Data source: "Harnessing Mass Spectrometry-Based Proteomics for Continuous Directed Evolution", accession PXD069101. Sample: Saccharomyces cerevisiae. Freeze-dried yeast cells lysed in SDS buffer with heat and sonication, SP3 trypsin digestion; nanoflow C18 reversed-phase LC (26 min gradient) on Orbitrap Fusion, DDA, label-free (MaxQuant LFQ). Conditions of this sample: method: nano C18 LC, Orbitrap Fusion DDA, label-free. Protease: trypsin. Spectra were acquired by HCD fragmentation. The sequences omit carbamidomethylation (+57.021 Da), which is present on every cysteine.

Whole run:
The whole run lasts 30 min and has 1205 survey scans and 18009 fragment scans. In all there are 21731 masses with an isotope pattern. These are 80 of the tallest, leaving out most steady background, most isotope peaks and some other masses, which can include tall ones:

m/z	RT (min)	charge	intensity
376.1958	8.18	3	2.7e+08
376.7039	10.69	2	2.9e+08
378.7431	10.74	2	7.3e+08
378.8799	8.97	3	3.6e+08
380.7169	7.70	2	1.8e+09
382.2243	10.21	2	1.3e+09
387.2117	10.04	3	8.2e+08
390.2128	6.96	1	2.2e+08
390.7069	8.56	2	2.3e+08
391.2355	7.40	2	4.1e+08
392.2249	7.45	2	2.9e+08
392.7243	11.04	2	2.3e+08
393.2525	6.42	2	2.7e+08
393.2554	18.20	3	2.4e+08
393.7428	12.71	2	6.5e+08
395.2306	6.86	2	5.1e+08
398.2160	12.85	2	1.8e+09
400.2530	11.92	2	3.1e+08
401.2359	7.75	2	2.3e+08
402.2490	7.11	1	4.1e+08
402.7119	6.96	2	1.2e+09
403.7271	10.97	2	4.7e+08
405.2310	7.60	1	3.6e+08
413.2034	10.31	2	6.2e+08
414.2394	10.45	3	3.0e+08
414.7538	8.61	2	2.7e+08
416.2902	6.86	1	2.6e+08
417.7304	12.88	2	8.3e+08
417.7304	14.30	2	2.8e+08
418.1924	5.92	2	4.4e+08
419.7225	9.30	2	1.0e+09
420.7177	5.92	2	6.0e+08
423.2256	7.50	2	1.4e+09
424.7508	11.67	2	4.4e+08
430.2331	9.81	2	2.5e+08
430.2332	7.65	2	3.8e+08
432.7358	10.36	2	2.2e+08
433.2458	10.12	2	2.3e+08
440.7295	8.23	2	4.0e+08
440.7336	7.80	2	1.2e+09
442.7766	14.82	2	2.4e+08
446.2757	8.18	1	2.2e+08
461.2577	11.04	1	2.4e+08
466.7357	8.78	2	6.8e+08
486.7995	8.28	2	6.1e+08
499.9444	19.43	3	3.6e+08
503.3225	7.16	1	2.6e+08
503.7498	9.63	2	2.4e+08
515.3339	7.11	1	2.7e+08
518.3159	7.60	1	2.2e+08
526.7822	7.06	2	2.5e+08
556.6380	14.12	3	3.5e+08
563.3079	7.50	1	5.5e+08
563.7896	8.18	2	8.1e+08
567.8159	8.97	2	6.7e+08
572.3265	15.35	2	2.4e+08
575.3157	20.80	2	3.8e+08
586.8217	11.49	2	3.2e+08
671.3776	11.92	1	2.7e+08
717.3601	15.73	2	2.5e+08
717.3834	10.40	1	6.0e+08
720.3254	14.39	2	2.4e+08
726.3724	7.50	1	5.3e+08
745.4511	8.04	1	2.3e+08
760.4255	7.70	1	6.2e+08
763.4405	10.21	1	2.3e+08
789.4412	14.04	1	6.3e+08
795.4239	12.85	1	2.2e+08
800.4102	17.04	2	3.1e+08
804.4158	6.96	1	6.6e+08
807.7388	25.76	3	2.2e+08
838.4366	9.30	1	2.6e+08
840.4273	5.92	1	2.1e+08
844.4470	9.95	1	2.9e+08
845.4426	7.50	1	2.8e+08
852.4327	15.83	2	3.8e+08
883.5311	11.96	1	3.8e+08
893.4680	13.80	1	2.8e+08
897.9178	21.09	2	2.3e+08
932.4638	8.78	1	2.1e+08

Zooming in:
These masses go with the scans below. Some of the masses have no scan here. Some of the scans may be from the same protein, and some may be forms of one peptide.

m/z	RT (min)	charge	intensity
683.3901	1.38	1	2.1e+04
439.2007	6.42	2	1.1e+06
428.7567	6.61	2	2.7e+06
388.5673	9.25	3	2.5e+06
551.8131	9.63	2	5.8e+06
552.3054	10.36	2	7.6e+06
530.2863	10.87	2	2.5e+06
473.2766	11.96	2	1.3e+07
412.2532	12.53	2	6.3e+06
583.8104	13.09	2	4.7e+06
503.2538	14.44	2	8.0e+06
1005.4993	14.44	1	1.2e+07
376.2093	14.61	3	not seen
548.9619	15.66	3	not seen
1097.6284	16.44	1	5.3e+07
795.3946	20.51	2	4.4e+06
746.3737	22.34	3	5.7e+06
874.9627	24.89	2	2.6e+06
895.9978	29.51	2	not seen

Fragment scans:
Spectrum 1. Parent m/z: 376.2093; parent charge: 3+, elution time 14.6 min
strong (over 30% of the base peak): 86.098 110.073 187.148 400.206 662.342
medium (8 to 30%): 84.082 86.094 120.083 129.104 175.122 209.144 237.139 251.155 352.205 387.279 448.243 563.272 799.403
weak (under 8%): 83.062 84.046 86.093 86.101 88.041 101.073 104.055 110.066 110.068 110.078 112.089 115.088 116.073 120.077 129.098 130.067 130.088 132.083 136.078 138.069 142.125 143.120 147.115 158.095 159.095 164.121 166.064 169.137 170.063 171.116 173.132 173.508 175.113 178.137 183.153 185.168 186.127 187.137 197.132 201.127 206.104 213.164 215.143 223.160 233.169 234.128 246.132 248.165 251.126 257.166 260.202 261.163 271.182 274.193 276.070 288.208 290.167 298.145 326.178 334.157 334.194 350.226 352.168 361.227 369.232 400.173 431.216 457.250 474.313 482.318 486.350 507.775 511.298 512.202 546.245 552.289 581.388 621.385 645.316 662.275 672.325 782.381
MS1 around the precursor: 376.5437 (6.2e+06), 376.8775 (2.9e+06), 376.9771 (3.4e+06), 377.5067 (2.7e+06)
Fragment assignments: 175.122 -> y1 +R | 288.208 -> y2 +L | 448.243 -> y3 +C | 563.272 -> y4 +D | 662.342 -> y5 +V | 799.403 -> y6 +H | 400.206 -> y6²⁺ | 215.143 -> b2 +IT | 158.095 -> y1-NH3 | 271.182 -> y2-NH3 | 431.216 -> y3-NH3 | 546.245 -> y4-NH3 | 645.316 -> y5-NH3 | 782.381 -> y6-NH3 | 197.132 -> b2-H2O | 187.148 -> a2 | 209.144 -> HV-CO internal | 223.160 -> LH-CO internal | 237.139 -> HV internal | 251.155 -> LH internal | 276.070 -> DC internal | 334.194 -> TLH-H2O internal | 350.226 -> LHV internal | 352.168 -> HVD internal | 352.205 -> TLH internal | 512.202 -> HVDC internal | 86.098 -> imm. L/I | 88.041 -> imm. D | 110.073 -> imm. H | 112.089 -> imm. R-NH3
Proposed peptide: ITLHVDCLR
ID confidence: 99%

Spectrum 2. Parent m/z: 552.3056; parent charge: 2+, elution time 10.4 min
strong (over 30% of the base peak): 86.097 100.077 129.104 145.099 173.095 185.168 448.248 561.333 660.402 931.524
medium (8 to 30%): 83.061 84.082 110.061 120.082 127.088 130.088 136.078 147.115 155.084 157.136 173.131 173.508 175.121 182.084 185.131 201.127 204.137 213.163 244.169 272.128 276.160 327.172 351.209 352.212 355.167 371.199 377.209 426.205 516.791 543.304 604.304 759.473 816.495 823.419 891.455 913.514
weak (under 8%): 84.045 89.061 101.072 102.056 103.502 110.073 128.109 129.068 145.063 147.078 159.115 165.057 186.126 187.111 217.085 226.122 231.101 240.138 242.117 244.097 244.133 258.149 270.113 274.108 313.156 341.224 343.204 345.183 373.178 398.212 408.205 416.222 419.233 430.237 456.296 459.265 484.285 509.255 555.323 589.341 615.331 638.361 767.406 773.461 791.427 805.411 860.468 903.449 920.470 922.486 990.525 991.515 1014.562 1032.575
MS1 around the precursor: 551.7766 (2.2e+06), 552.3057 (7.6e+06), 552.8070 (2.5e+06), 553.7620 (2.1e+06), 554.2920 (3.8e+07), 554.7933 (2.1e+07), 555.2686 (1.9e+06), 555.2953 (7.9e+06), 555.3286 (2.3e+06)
Fragment assignments: 147.115 -> y1 +K | 276.160 -> y2 +E | 377.209 -> y3 +T | 448.248 -> y4 +A | 561.333 -> y5 +I | 660.402 -> y6 +V | 759.473 -> y7 +V | 816.495 -> y8 +G | 931.524 -> y9 +N(+0.98) | 1032.575 -> y10 +T | 516.791 -> y10²⁺ | 173.095 -> b2 +AT | 129.104 -> y1-H2O | 130.088 -> y1-NH3 | 258.149 -> y2-H2O | 430.237 -> y4-H2O | 913.514 -> y9-H2O | 1014.562 -> y10-H2O | 155.084 -> b2-H2O | 270.113 -> b3-H2O | 426.205 -> b5-H2O | 638.361 -> b7-H2O | 145.099 -> a2 | 543.304 -> prec-H2O²⁺ | 157.136 -> IA-CO internal | 185.131 -> IA internal | 185.168 -> VI-CO internal | 213.163 -> VI internal | 217.085 -> TN(+0.98) internal | 231.101 -> TE internal | 272.128 -> N(+0.98)GV internal | 274.108 -> TN(+0.98)G internal | 371.199 -> N(+0.98)GVV internal | 373.178 -> TN(+0.98)GV internal | 84.045 -> imm. E-H2O | 84.082 -> imm. K-NH3 | 86.097 -> imm. L/I | 102.056 -> imm. E
Proposed peptide: ATN(+0.98)GVVIATEK
ID confidence: 99%

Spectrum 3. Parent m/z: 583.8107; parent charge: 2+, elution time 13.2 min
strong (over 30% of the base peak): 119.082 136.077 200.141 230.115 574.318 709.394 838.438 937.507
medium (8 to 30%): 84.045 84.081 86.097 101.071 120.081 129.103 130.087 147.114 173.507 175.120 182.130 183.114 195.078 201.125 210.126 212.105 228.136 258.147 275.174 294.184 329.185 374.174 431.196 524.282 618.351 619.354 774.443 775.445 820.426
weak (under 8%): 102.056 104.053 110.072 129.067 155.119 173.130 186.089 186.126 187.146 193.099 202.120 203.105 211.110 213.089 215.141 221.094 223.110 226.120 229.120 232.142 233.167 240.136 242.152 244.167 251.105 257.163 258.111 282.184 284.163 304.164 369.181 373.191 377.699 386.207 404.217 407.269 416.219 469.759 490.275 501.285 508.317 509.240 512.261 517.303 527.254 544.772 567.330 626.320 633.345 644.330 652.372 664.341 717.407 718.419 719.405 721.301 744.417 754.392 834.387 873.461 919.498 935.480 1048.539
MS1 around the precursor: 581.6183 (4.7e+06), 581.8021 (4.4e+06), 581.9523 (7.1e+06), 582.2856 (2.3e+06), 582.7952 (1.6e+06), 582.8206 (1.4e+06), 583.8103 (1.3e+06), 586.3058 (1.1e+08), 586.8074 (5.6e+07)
Fragment assignments: 147.114 -> y1 +K | 294.184 -> y2 +F | 407.269 -> y3 +L | 508.317 -> y4 +T | 652.372 -> y6 +GS | 709.394 -> y7 +G | 838.438 -> y8 +E | 937.507 -> y9 +V | 230.115 -> b2 +TQ | 329.185 -> b3 +V | 129.103 -> y1-H2O | 130.087 -> y1-NH3 | 820.426 -> y8-H2O | 919.498 -> y9-H2O | 1048.539 -> y10-NH3 | 524.282 -> y10-H2O²⁺ | 212.105 -> b2-H2O | 213.089 -> b2-NH3 | 202.120 -> a2 | 84.045 -> imm. E-H2O | 84.081 -> imm. K-NH3 | 86.097 -> imm. L/I | 101.071 -> imm. Q | 102.056 -> imm. E | 120.081 -> imm. F
Proposed peptide: TQVEGGSTLFK
ID confidence: 99%

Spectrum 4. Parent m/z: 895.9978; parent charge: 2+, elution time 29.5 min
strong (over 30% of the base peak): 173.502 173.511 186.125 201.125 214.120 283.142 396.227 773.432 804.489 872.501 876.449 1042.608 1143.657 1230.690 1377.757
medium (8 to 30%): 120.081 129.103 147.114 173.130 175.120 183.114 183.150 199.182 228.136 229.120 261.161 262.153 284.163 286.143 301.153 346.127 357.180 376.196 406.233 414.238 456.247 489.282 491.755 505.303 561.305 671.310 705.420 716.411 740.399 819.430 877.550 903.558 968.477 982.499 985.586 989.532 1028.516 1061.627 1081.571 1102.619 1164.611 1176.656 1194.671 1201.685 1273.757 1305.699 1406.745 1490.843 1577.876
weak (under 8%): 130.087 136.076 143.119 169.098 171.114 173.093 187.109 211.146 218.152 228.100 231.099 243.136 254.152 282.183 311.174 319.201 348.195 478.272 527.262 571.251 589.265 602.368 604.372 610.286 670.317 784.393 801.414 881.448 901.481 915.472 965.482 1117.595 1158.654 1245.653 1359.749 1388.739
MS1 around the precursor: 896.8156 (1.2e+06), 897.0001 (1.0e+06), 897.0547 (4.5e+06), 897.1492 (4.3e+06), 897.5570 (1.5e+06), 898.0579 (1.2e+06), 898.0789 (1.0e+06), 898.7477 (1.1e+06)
Fragment assignments: 175.120 -> y1 +R | 262.153 -> y2 +S | 376.196 -> y3 +N | 489.282 -> y4 +L | 602.368 -> y5 +I | 716.411 -> y6 +N | 773.432 -> y7 +G | 872.501 -> y8 +V | 985.586 -> y9 +I | 1042.608 -> y10 +G | 1143.657 -> y11 +T | 1230.690 -> y12 +S | 1377.757 -> y13 +F | 1490.843 -> y14 +I | 1577.876 -> y15 +S | 214.120 -> b2 +NV | 301.153 -> b3 +S | 414.238 -> b4 +I | 561.305 -> b5 +F | 1359.749 -> y13-H2O | 283.142 -> b3-H2O | 396.227 -> b4-H2O | 901.481 -> b9-H2O | 186.125 -> a2 | 143.119 -> GI-CO internal | 169.098 -> VS-H2O internal | 171.114 -> GI internal | 173.130 -> SI-CO internal | 183.114 -> SI-H2O internal | 187.109 -> VS internal | 201.125 -> SI internal | 228.136 -> NI internal | 261.161 -> IF internal | 348.195 -> SIF internal | 120.081 -> imm. F
Proposed peptide: NVSIFSTGIVGNILNSR
ID confidence: 99%

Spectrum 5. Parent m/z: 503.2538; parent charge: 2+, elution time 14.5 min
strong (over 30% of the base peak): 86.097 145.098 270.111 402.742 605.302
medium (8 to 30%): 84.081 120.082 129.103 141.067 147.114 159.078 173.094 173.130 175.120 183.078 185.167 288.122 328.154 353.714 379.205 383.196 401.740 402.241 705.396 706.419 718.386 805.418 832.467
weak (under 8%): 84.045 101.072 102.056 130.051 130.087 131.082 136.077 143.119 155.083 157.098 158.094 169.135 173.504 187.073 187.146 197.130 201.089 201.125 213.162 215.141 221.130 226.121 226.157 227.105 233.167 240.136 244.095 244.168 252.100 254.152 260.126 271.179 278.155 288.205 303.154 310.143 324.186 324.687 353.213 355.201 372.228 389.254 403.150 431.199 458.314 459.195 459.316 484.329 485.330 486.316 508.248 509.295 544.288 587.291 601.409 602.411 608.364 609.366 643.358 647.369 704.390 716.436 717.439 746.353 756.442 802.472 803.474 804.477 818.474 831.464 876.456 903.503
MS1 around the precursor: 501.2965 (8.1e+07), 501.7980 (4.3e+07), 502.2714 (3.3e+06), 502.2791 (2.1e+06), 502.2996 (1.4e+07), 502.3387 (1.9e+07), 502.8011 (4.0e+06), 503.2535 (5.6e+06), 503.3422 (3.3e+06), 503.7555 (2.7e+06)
Fragment assignments: 147.114 -> y1 +K | 278.155 -> y2 +M | 379.205 -> y3 +T | 508.248 -> y4 +E | 605.302 -> y5 +P | 303.154 -> y5²⁺ | 718.386 -> y6 +I | 805.418 -> y7 +S | 876.456 -> y8 +A | 130.051 -> b1 +(+42.01)-S | 201.089 -> b2 +A | 288.122 -> b3 +S | 129.103 -> y1-H2O | 130.087 -> y1-NH3 | 587.291 -> y5-H2O | 183.078 -> b2-H2O | 270.111 -> b3-H2O | 383.196 -> b4-H2O | 102.056 -> a1 | 173.094 -> a2 | 260.126 -> a3 | 131.082 -> AS-CO internal | 141.067 -> AS-H2O internal | 159.078 -> AS internal | 173.130 -> SI-CO internal | 201.125 -> SI internal | 227.105 -> PE internal | 310.143 -> PET-H2O internal | 328.154 -> PET internal | 459.195 -> PETM internal | 84.045 -> imm. E-H2O | 84.081 -> imm. K-NH3 | 86.097 -> imm. L/I
Proposed peptide: (+42.01)-SASIPETMK
ID confidence: 99%

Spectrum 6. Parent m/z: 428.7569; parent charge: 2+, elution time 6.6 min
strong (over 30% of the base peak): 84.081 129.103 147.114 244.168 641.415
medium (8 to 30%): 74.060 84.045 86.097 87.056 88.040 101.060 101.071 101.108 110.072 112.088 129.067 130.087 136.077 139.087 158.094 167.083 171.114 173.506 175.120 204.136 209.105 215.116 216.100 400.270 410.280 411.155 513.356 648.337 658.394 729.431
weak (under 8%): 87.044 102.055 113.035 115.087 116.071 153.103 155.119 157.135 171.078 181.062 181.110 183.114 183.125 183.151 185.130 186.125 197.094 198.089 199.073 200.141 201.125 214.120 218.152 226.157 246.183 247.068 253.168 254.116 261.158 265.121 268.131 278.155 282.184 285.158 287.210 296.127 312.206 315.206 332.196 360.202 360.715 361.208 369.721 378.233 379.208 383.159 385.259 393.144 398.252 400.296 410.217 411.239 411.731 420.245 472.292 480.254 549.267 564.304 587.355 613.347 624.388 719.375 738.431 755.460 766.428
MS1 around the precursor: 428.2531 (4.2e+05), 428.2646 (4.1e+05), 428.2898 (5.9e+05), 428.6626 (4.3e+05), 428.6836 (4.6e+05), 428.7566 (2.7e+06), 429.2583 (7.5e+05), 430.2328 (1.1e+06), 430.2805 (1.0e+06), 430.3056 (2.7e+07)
Fragment assignments: 147.114 -> y1 +K | 244.168 -> y2 +P | 513.356 -> y4 +RL | 641.415 -> y5 +Q | 755.460 -> y6 +N | 378.233 -> y6²⁺ | 216.100 -> b2 +TN | 613.347 -> b5 +QRL | 129.103 -> y1-H2O | 130.087 -> y1-NH3 | 226.157 -> y2-H2O | 624.388 -> y5-NH3 | 738.431 -> y6-NH3 | 369.721 -> y6-NH3²⁺ | 198.089 -> b2-H2O | 199.073 -> b2-NH3 | 74.060 -> a1 | 420.245 -> prec-NH3²⁺ | 398.252 -> QRL internal | 84.045 -> imm. Q-NH3 | 84.081 -> imm. K-NH3 | 86.097 -> imm. L/I | 87.056 -> imm. N | 101.071 -> imm. Q | 101.108 -> imm. K | 112.088 -> imm. R-NH3
Proposed peptide: TNQRLPK
ID confidence: 99%

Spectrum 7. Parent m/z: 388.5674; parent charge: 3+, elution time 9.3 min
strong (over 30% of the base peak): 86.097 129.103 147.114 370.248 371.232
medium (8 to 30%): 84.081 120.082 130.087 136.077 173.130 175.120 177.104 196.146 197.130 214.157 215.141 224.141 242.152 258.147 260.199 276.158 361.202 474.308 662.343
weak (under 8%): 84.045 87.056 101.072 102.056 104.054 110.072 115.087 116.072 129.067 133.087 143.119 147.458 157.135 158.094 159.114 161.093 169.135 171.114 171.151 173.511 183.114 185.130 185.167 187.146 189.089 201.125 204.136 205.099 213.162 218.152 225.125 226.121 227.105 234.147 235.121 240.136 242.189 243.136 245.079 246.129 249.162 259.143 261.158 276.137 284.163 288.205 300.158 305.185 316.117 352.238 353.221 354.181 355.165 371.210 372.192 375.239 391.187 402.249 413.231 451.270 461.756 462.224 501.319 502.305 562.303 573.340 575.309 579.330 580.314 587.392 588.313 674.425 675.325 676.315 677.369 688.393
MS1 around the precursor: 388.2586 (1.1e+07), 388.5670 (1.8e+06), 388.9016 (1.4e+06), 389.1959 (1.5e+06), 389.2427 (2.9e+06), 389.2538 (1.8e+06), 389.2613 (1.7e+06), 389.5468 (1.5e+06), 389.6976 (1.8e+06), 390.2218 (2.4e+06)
Fragment assignments: 147.114 -> y1 +K | 461.756 -> y7²⁺ | 242.189 -> b2 +KL | 370.248 -> b3 +Q | 243.136 -> b4²⁺ +D | 129.103 -> y1-H2O | 130.087 -> y1-NH3 | 352.238 -> b3-H2O | 353.221 -> b3-NH3 | 372.192 -> QDK internal | 84.045 -> imm. Q-NH3 | 84.081 -> imm. K-NH3 | 86.097 -> imm. L/I | 101.072 -> imm. Q | 136.077 -> imm. Y
Proposed peptide: KLQDKQIYK
ID confidence: 90%

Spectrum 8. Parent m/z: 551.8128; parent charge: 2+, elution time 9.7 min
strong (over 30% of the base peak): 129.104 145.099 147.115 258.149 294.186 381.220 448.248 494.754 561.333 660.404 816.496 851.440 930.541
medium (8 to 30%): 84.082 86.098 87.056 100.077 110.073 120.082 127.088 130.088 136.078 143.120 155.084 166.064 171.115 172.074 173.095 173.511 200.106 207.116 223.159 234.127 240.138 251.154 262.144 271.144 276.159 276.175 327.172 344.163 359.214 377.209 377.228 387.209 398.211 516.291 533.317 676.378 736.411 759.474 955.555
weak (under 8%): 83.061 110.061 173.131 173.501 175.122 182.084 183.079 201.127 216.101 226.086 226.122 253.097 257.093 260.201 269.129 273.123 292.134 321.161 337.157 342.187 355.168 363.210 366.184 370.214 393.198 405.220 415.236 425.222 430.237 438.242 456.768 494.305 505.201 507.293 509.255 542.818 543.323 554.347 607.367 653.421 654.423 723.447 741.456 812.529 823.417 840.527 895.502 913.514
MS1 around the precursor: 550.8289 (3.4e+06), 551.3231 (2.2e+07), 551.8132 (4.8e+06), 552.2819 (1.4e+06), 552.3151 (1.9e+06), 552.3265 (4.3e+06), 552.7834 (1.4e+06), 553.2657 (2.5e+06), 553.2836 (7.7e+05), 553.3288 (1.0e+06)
Against scan 2, the neutral mass is about 0.99 Da lighter. Shared peaks include scan 2's y1, y2, y3, y4, y5, y6, y7 and y8. Moved by the same mass: that scan's y9 to 930.541.
Fragment assignments: 147.115 -> y1 +K | 276.159 -> y2 +E | 377.209 -> y3 +T | 448.248 -> y4 +A | 561.333 -> y5 +I | 660.404 -> y6 +V | 759.474 -> y7 +V | 816.496 -> y8 +G | 930.541 -> y9 +N | 173.095 -> b2 +AT | 344.163 -> b4 +NG | 129.104 -> y1-H2O | 130.088 -> y1-NH3 | 258.149 -> y2-H2O | 430.237 -> y4-H2O | 543.323 -> y5-H2O | 741.456 -> y7-H2O | 913.514 -> y9-NH3 | 456.768 -> y9-H2O²⁺ | 507.293 -> y10-H2O²⁺ | 155.084 -> b2-H2O | 269.129 -> b3-H2O | 425.222 -> b5-H2O | 145.099 -> a2 | 271.144 -> NGV internal | 273.123 -> TNG internal | 370.214 -> NGVV internal | 84.082 -> imm. K-NH3 | 86.098 -> imm. L/I | 87.056 -> imm. N
Proposed peptide: ATNGVVIATEK
ID confidence: 99%

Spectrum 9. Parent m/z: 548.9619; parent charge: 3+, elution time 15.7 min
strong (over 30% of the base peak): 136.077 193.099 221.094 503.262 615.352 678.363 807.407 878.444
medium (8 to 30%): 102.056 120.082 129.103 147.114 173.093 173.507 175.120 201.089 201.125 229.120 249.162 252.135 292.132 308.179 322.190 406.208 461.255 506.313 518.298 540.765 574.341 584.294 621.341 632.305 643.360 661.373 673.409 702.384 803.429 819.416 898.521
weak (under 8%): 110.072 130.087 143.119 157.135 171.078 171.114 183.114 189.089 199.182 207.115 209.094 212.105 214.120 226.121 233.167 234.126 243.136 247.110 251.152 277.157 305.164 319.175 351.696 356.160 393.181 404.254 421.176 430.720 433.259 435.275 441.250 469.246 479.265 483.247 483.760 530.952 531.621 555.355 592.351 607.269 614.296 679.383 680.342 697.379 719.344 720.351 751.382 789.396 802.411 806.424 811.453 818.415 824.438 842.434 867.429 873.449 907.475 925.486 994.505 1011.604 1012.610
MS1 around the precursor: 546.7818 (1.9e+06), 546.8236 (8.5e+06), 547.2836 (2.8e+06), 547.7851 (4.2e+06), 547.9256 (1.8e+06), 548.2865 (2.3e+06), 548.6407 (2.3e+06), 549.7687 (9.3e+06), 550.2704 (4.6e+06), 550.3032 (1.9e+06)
Fragment assignments: 147.114 -> y1 +K | 404.254 -> y4 +SGI | 518.298 -> y5 +N | 615.352 -> y6 +P | 308.179 -> y6²⁺ | 702.384 -> y7 +S | 351.696 -> y7²⁺ | 803.429 -> y8 +T | 229.120 -> b2 +EV | 479.265 -> b4 +IH | 592.351 -> b5 +L | 679.383 -> b6 +S | 129.103 -> y1-H2O | 130.087 -> y1-NH3 | 461.255 -> b4-H2O | 574.341 -> b5-H2O | 661.373 -> b6-H2O | 824.438 -> b7-H2O | 925.486 -> b8-H2O | 102.056 -> a1 | 201.125 -> a2 | 356.160 -> PNSG internal | 469.246 -> PNSGI internal | 110.072 -> imm. H | 136.077 -> imm. Y
Proposed peptide: EVIHLSYTSPNSGIK
ID confidence: 99%

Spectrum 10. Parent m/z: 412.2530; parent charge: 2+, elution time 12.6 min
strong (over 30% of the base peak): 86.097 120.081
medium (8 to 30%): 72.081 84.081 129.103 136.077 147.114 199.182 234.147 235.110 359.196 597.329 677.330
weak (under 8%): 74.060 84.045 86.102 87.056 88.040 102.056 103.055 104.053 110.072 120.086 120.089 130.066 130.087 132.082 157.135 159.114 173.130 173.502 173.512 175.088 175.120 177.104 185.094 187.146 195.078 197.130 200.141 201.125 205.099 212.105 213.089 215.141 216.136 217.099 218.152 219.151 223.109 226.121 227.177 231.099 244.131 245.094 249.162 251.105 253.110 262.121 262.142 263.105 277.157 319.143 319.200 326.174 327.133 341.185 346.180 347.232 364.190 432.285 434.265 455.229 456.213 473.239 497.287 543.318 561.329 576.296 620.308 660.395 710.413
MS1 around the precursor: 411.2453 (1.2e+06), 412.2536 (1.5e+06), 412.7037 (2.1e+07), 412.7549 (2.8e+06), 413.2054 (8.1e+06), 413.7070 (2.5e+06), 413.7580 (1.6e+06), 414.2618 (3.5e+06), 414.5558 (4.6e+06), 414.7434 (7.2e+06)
Fragment assignments: 147.114 -> y1 +K | 234.147 -> y2 +S | 347.232 -> y3 +I | 434.265 -> y4 +S | 597.329 -> y5 +Y | 710.413 -> y6 +L | 227.177 -> b2 +IL | 129.103 -> y1-H2O | 130.087 -> y1-NH3 | 216.136 -> y2-H2O | 199.182 -> a2 | 346.180 -> LYS-H2O internal | 364.190 -> LYS internal | 84.081 -> imm. K-NH3 | 86.097 -> imm. L/I | 136.077 -> imm. Y
Proposed peptide: ILYSISK
ID confidence: 99%

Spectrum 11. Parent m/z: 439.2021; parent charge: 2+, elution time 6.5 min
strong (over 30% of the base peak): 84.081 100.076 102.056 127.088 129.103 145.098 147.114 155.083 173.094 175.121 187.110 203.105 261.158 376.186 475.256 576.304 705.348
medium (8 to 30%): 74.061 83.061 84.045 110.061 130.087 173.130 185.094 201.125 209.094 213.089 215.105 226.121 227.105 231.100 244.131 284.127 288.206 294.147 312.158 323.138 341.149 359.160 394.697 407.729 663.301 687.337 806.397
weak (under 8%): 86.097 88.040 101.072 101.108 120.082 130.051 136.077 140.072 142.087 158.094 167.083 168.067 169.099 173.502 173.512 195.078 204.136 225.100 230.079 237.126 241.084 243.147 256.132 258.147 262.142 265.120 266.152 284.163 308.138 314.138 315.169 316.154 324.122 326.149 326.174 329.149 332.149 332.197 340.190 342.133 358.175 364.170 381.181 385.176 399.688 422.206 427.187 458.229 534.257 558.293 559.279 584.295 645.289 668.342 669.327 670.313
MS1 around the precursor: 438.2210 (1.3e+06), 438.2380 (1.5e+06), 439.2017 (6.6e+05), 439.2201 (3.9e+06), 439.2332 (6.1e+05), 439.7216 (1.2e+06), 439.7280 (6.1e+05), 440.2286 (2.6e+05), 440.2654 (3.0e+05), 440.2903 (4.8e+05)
Fragment assignments: 147.114 -> y1 +K | 204.136 -> y2 +G | 332.197 -> y3 +Q | 534.257 -> y5 +SD | 663.301 -> y6 +E | 215.105 -> b2 +DV | 129.103 -> y1-H2O | 130.087 -> y1-NH3 | 315.169 -> y3-NH3 | 645.289 -> y6-H2O | 88.040 -> a1 | 187.110 -> a2 | 316.154 -> a3 | 84.045 -> imm. E-H2O | 84.081 -> imm. K-NH3 | 101.072 -> imm. Q | 101.108 -> imm. K | 102.056 -> imm. E
Proposed peptide: DVESDQGK
ID confidence: 90%
Further peaks fit a co-eluting peptide: ATETVDNK [z=2] - 173.094 -> b2 | 261.158 -> y2 | 376.186 -> y3 | 475.256 -> y4 | 576.304 -> y5 | 705.348 -> y6 | 806.397 -> y7

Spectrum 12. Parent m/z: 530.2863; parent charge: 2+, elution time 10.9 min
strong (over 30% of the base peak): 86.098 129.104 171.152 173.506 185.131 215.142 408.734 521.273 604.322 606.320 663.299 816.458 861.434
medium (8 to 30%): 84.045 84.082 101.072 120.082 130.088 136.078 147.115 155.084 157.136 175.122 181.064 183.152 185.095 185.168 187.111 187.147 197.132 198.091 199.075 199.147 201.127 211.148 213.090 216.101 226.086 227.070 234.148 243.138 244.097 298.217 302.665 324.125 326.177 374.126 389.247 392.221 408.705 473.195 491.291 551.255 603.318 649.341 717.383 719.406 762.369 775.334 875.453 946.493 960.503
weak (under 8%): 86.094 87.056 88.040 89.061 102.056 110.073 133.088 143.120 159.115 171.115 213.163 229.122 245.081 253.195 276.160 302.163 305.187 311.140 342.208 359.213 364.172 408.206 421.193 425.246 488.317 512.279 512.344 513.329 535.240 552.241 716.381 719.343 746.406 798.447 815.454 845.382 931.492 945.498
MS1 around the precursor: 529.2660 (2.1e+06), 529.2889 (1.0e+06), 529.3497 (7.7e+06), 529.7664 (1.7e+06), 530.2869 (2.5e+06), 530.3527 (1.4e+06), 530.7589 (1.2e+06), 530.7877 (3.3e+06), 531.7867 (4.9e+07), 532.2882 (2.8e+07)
Fragment assignments: 147.115 -> y1 +K | 364.172 -> y3 +CG | 421.193 -> y4 +G | 535.240 -> y5 +N | 663.299 -> y7 +GA | 762.369 -> y8 +V | 875.453 -> y9 +L | 946.493 -> y10 +A | 185.131 -> b2 +IA | 298.217 -> b3 +L | 129.104 -> y1-H2O | 130.088 -> y1-NH3 | 187.111 -> y2-NH3 | 157.136 -> a2 | 84.082 -> imm. K-NH3 | 86.098 -> imm. L/I | 87.056 -> imm. N
Proposed peptide: IALVGANGCGK
ID confidence: 99%

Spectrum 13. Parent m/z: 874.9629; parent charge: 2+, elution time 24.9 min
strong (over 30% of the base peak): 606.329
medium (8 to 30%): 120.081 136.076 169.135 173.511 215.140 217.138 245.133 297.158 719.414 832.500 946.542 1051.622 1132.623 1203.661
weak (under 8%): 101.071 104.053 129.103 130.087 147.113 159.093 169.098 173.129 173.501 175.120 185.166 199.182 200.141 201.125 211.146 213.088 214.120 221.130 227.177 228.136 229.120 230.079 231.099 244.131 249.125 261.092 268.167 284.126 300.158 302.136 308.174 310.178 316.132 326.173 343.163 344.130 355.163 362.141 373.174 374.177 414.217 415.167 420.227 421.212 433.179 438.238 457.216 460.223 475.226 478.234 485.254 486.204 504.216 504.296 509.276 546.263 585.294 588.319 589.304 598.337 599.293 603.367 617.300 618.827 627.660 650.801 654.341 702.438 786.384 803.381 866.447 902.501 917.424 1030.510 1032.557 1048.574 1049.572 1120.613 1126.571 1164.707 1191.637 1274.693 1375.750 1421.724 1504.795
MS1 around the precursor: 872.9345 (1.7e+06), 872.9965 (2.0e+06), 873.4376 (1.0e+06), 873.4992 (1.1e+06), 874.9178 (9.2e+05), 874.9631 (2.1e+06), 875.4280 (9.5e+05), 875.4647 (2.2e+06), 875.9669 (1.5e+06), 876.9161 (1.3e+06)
Fragment assignments: 147.113 -> y1 +K | 310.178 -> y2 +Y | 438.238 -> y3 +Q | 509.276 -> y4 +A | 606.329 -> y5 +P | 719.414 -> y6 +I | 832.500 -> y7 +I | 946.542 -> y8 +N | 1132.623 -> y9 +W | 1203.661 -> y10 +A | 1274.693 -> y11 +A | 1375.750 -> y12 +T | 1504.795 -> y13 +E | 245.133 -> b2 +IM | 374.177 -> b3 +E | 475.226 -> b4 +T | 546.263 -> b5 +A | 617.300 -> b6 +A | 803.381 -> b7 +W | 917.424 -> b8 +N | 1030.510 -> b9 +I | 129.103 -> y1-H2O | 130.087 -> y1-NH3 | 420.227 -> y3-H2O | 421.212 -> y3-NH3 | 589.304 -> y5-NH3 | 457.216 -> b4-H2O | 599.293 -> b6-H2O | 1126.571 -> b10-NH3 | 1421.724 -> b13-H2O | 217.138 -> a2 | 866.447 -> prec-NH3²⁺ | 169.098 -> PA internal | 199.182 -> II-CO internal | 200.141 -> NI-CO internal | 211.146 -> IP internal | 213.088 -> ET-H2O internal | 227.177 -> II internal | 228.136 -> NI internal | 231.099 -> ET internal | 244.131 -> TAA internal | 261.092 -> ME internal | 284.126 -> ETA-H2O internal | 297.158 -> PAQ internal | 302.136 -> ETA internal | 344.130 -> MET-H2O internal | 362.141 -> MET internal | 373.174 -> ETAA internal | 414.217 -> WNI internal | 433.179 -> META internal | 460.223 -> PAQY internal | 485.254 -> AWNI internal | 101.071 -> imm. Q | 104.053 -> imm. M | 136.076 -> imm. Y | 159.093 -> imm. W
Proposed peptide: IMETAAWNIIPAQYK
ID confidence: 99%

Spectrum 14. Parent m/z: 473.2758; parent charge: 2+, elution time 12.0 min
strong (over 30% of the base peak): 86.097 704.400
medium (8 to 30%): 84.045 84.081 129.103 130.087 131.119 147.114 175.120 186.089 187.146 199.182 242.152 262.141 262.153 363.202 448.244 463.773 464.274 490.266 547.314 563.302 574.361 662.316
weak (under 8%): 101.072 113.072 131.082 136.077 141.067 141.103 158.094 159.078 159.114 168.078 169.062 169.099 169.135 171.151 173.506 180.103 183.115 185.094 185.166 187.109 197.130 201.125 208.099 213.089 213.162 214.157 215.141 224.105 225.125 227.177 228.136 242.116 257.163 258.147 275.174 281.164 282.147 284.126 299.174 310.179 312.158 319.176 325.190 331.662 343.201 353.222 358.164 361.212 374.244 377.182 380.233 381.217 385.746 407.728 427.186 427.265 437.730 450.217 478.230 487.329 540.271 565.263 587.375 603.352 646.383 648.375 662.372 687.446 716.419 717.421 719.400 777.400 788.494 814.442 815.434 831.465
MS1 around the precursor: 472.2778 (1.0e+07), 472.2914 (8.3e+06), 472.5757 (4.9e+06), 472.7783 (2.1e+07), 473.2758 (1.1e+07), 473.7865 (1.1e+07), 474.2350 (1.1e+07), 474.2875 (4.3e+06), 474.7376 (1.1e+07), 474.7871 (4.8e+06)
Fragment assignments: 175.120 -> y1 +R | 262.153 -> y2 +S | 377.182 -> y3 +D | 490.266 -> y4 +I | 603.352 -> y5 +I | 704.400 -> y6 +T | 242.152 -> b2 +LQ | 343.201 -> b3 +T | 158.094 -> y1-NH3 | 814.442 -> y7-H2O | 815.434 -> y7-NH3 | 407.728 -> y7-H2O²⁺ | 225.125 -> b2-NH3 | 325.190 -> b3-H2O | 214.157 -> a2 | 464.274 -> prec-H2O²⁺ | 84.045 -> imm. Q-NH3 | 86.097 -> imm. L/I | 101.072 -> imm. Q
Proposed peptide: LQTIIDSR
ID confidence: 99%
Further peaks fit a co-eluting peptide: GTTLSLVQK [z=2] - 147.114 -> y1 | 159.078 -> b2 | 275.174 -> y2 | 374.244 -> y3 | 487.329 -> y4 | 574.361 -> y5 | 687.446 -> y6 | 788.494 -> y7

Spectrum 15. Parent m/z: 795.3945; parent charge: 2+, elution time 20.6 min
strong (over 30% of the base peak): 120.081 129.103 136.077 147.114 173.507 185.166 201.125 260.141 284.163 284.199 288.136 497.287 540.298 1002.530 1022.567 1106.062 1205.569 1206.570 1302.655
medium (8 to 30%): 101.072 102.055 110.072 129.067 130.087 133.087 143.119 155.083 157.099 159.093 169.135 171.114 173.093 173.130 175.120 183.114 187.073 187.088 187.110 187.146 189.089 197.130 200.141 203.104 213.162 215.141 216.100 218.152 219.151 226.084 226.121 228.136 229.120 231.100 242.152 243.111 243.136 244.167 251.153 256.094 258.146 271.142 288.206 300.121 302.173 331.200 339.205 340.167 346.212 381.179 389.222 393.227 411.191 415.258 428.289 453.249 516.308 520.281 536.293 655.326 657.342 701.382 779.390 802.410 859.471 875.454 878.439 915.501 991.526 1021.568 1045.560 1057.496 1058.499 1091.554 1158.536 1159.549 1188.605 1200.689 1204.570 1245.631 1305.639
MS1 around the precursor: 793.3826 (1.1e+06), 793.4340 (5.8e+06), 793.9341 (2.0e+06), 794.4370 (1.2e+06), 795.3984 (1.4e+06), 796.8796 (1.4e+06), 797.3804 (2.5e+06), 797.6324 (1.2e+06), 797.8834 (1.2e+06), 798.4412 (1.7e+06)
Fragment assignments: 147.114 -> y1 +K | 218.152 -> y2 +A | 346.212 -> y3 +Q | 802.410 -> y7 | 915.501 -> y8 +L | 1002.530 -> y9 +S | 1188.605 -> y10 +W | 1245.631 -> y11 +G | 1302.655 -> y12 +G | 288.136 -> b2 +TW | 129.103 -> y1-H2O | 130.087 -> y1-NH3 | 200.141 -> y2-H2O | 201.125 -> y2-NH3 | 260.141 -> a2 | 101.072 -> imm. Q | 159.093 -> imm. W
Proposed peptide: TWGGWSLNQDVQAK
ID confidence: 99%

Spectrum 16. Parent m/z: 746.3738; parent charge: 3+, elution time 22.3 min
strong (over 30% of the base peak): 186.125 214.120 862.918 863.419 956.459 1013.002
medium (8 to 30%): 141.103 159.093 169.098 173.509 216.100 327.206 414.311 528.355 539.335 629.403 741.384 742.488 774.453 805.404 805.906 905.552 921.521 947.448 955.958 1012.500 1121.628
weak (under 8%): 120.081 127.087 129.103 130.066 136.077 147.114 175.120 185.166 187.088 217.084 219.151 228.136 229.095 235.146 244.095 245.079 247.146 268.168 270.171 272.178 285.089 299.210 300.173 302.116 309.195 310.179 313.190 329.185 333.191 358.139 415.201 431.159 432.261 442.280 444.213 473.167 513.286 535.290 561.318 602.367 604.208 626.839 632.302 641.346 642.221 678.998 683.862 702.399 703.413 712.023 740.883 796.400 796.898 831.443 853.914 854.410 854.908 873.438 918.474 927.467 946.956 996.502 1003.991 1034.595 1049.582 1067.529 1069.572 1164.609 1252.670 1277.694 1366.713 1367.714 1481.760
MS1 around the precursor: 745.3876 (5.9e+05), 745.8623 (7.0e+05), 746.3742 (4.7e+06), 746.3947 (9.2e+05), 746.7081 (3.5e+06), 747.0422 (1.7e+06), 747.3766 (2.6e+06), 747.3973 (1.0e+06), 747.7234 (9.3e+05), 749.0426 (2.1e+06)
Fragment assignments: no ion series assigned
Proposed peptide: no peptide assigned

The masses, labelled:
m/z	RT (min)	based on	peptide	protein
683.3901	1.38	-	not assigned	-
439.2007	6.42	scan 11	DVESDQGK	YGL117W
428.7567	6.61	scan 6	TNQRLPK	PCM1
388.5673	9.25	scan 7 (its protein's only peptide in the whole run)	KLQDKQIYK	SBE2 (rests on one peptide)
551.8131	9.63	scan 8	ATNGVVIATEK	PRE8
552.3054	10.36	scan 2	ATN(+0.98)GVVIATEK	PRE8
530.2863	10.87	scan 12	IALVGANGCGK	GCN20
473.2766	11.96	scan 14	LQTIIDSR	NIP1
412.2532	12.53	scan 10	ILYSISK	SEC31
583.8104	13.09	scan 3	TQVEGGSTLFK	DED81
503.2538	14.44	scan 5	(+42.01)-SASIPETMK	YNL134C
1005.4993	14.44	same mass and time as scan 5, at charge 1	(+42.01)-SASIPETMK	YNL134C
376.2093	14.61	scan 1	ITLHVDCLR	HIS3
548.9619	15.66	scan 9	EVIHLSYTSPNSGIK	SEC31
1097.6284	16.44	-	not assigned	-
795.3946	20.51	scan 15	TWGGWSLNQDVQAK	SEC18
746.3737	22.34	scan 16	not assigned	-
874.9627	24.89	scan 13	IMETAAWNIIPAQYK	a variant or close relative of NIP1
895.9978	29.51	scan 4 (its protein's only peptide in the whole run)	NVSIFSTGIVGNILNSR	SOP4 (rests on one peptide)

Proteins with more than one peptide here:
- Scans 9 and 10: 2 peptides of Protein transport protein SEC31 (SEC31, P38968). These scans cover residues 195-209 and 572-578 of its 1273 residues.
- Scans 13 and 14: 2 peptides of Eukaryotic translation initiation factor 3 subunit C (NIP1, P32497) or of its close relatives.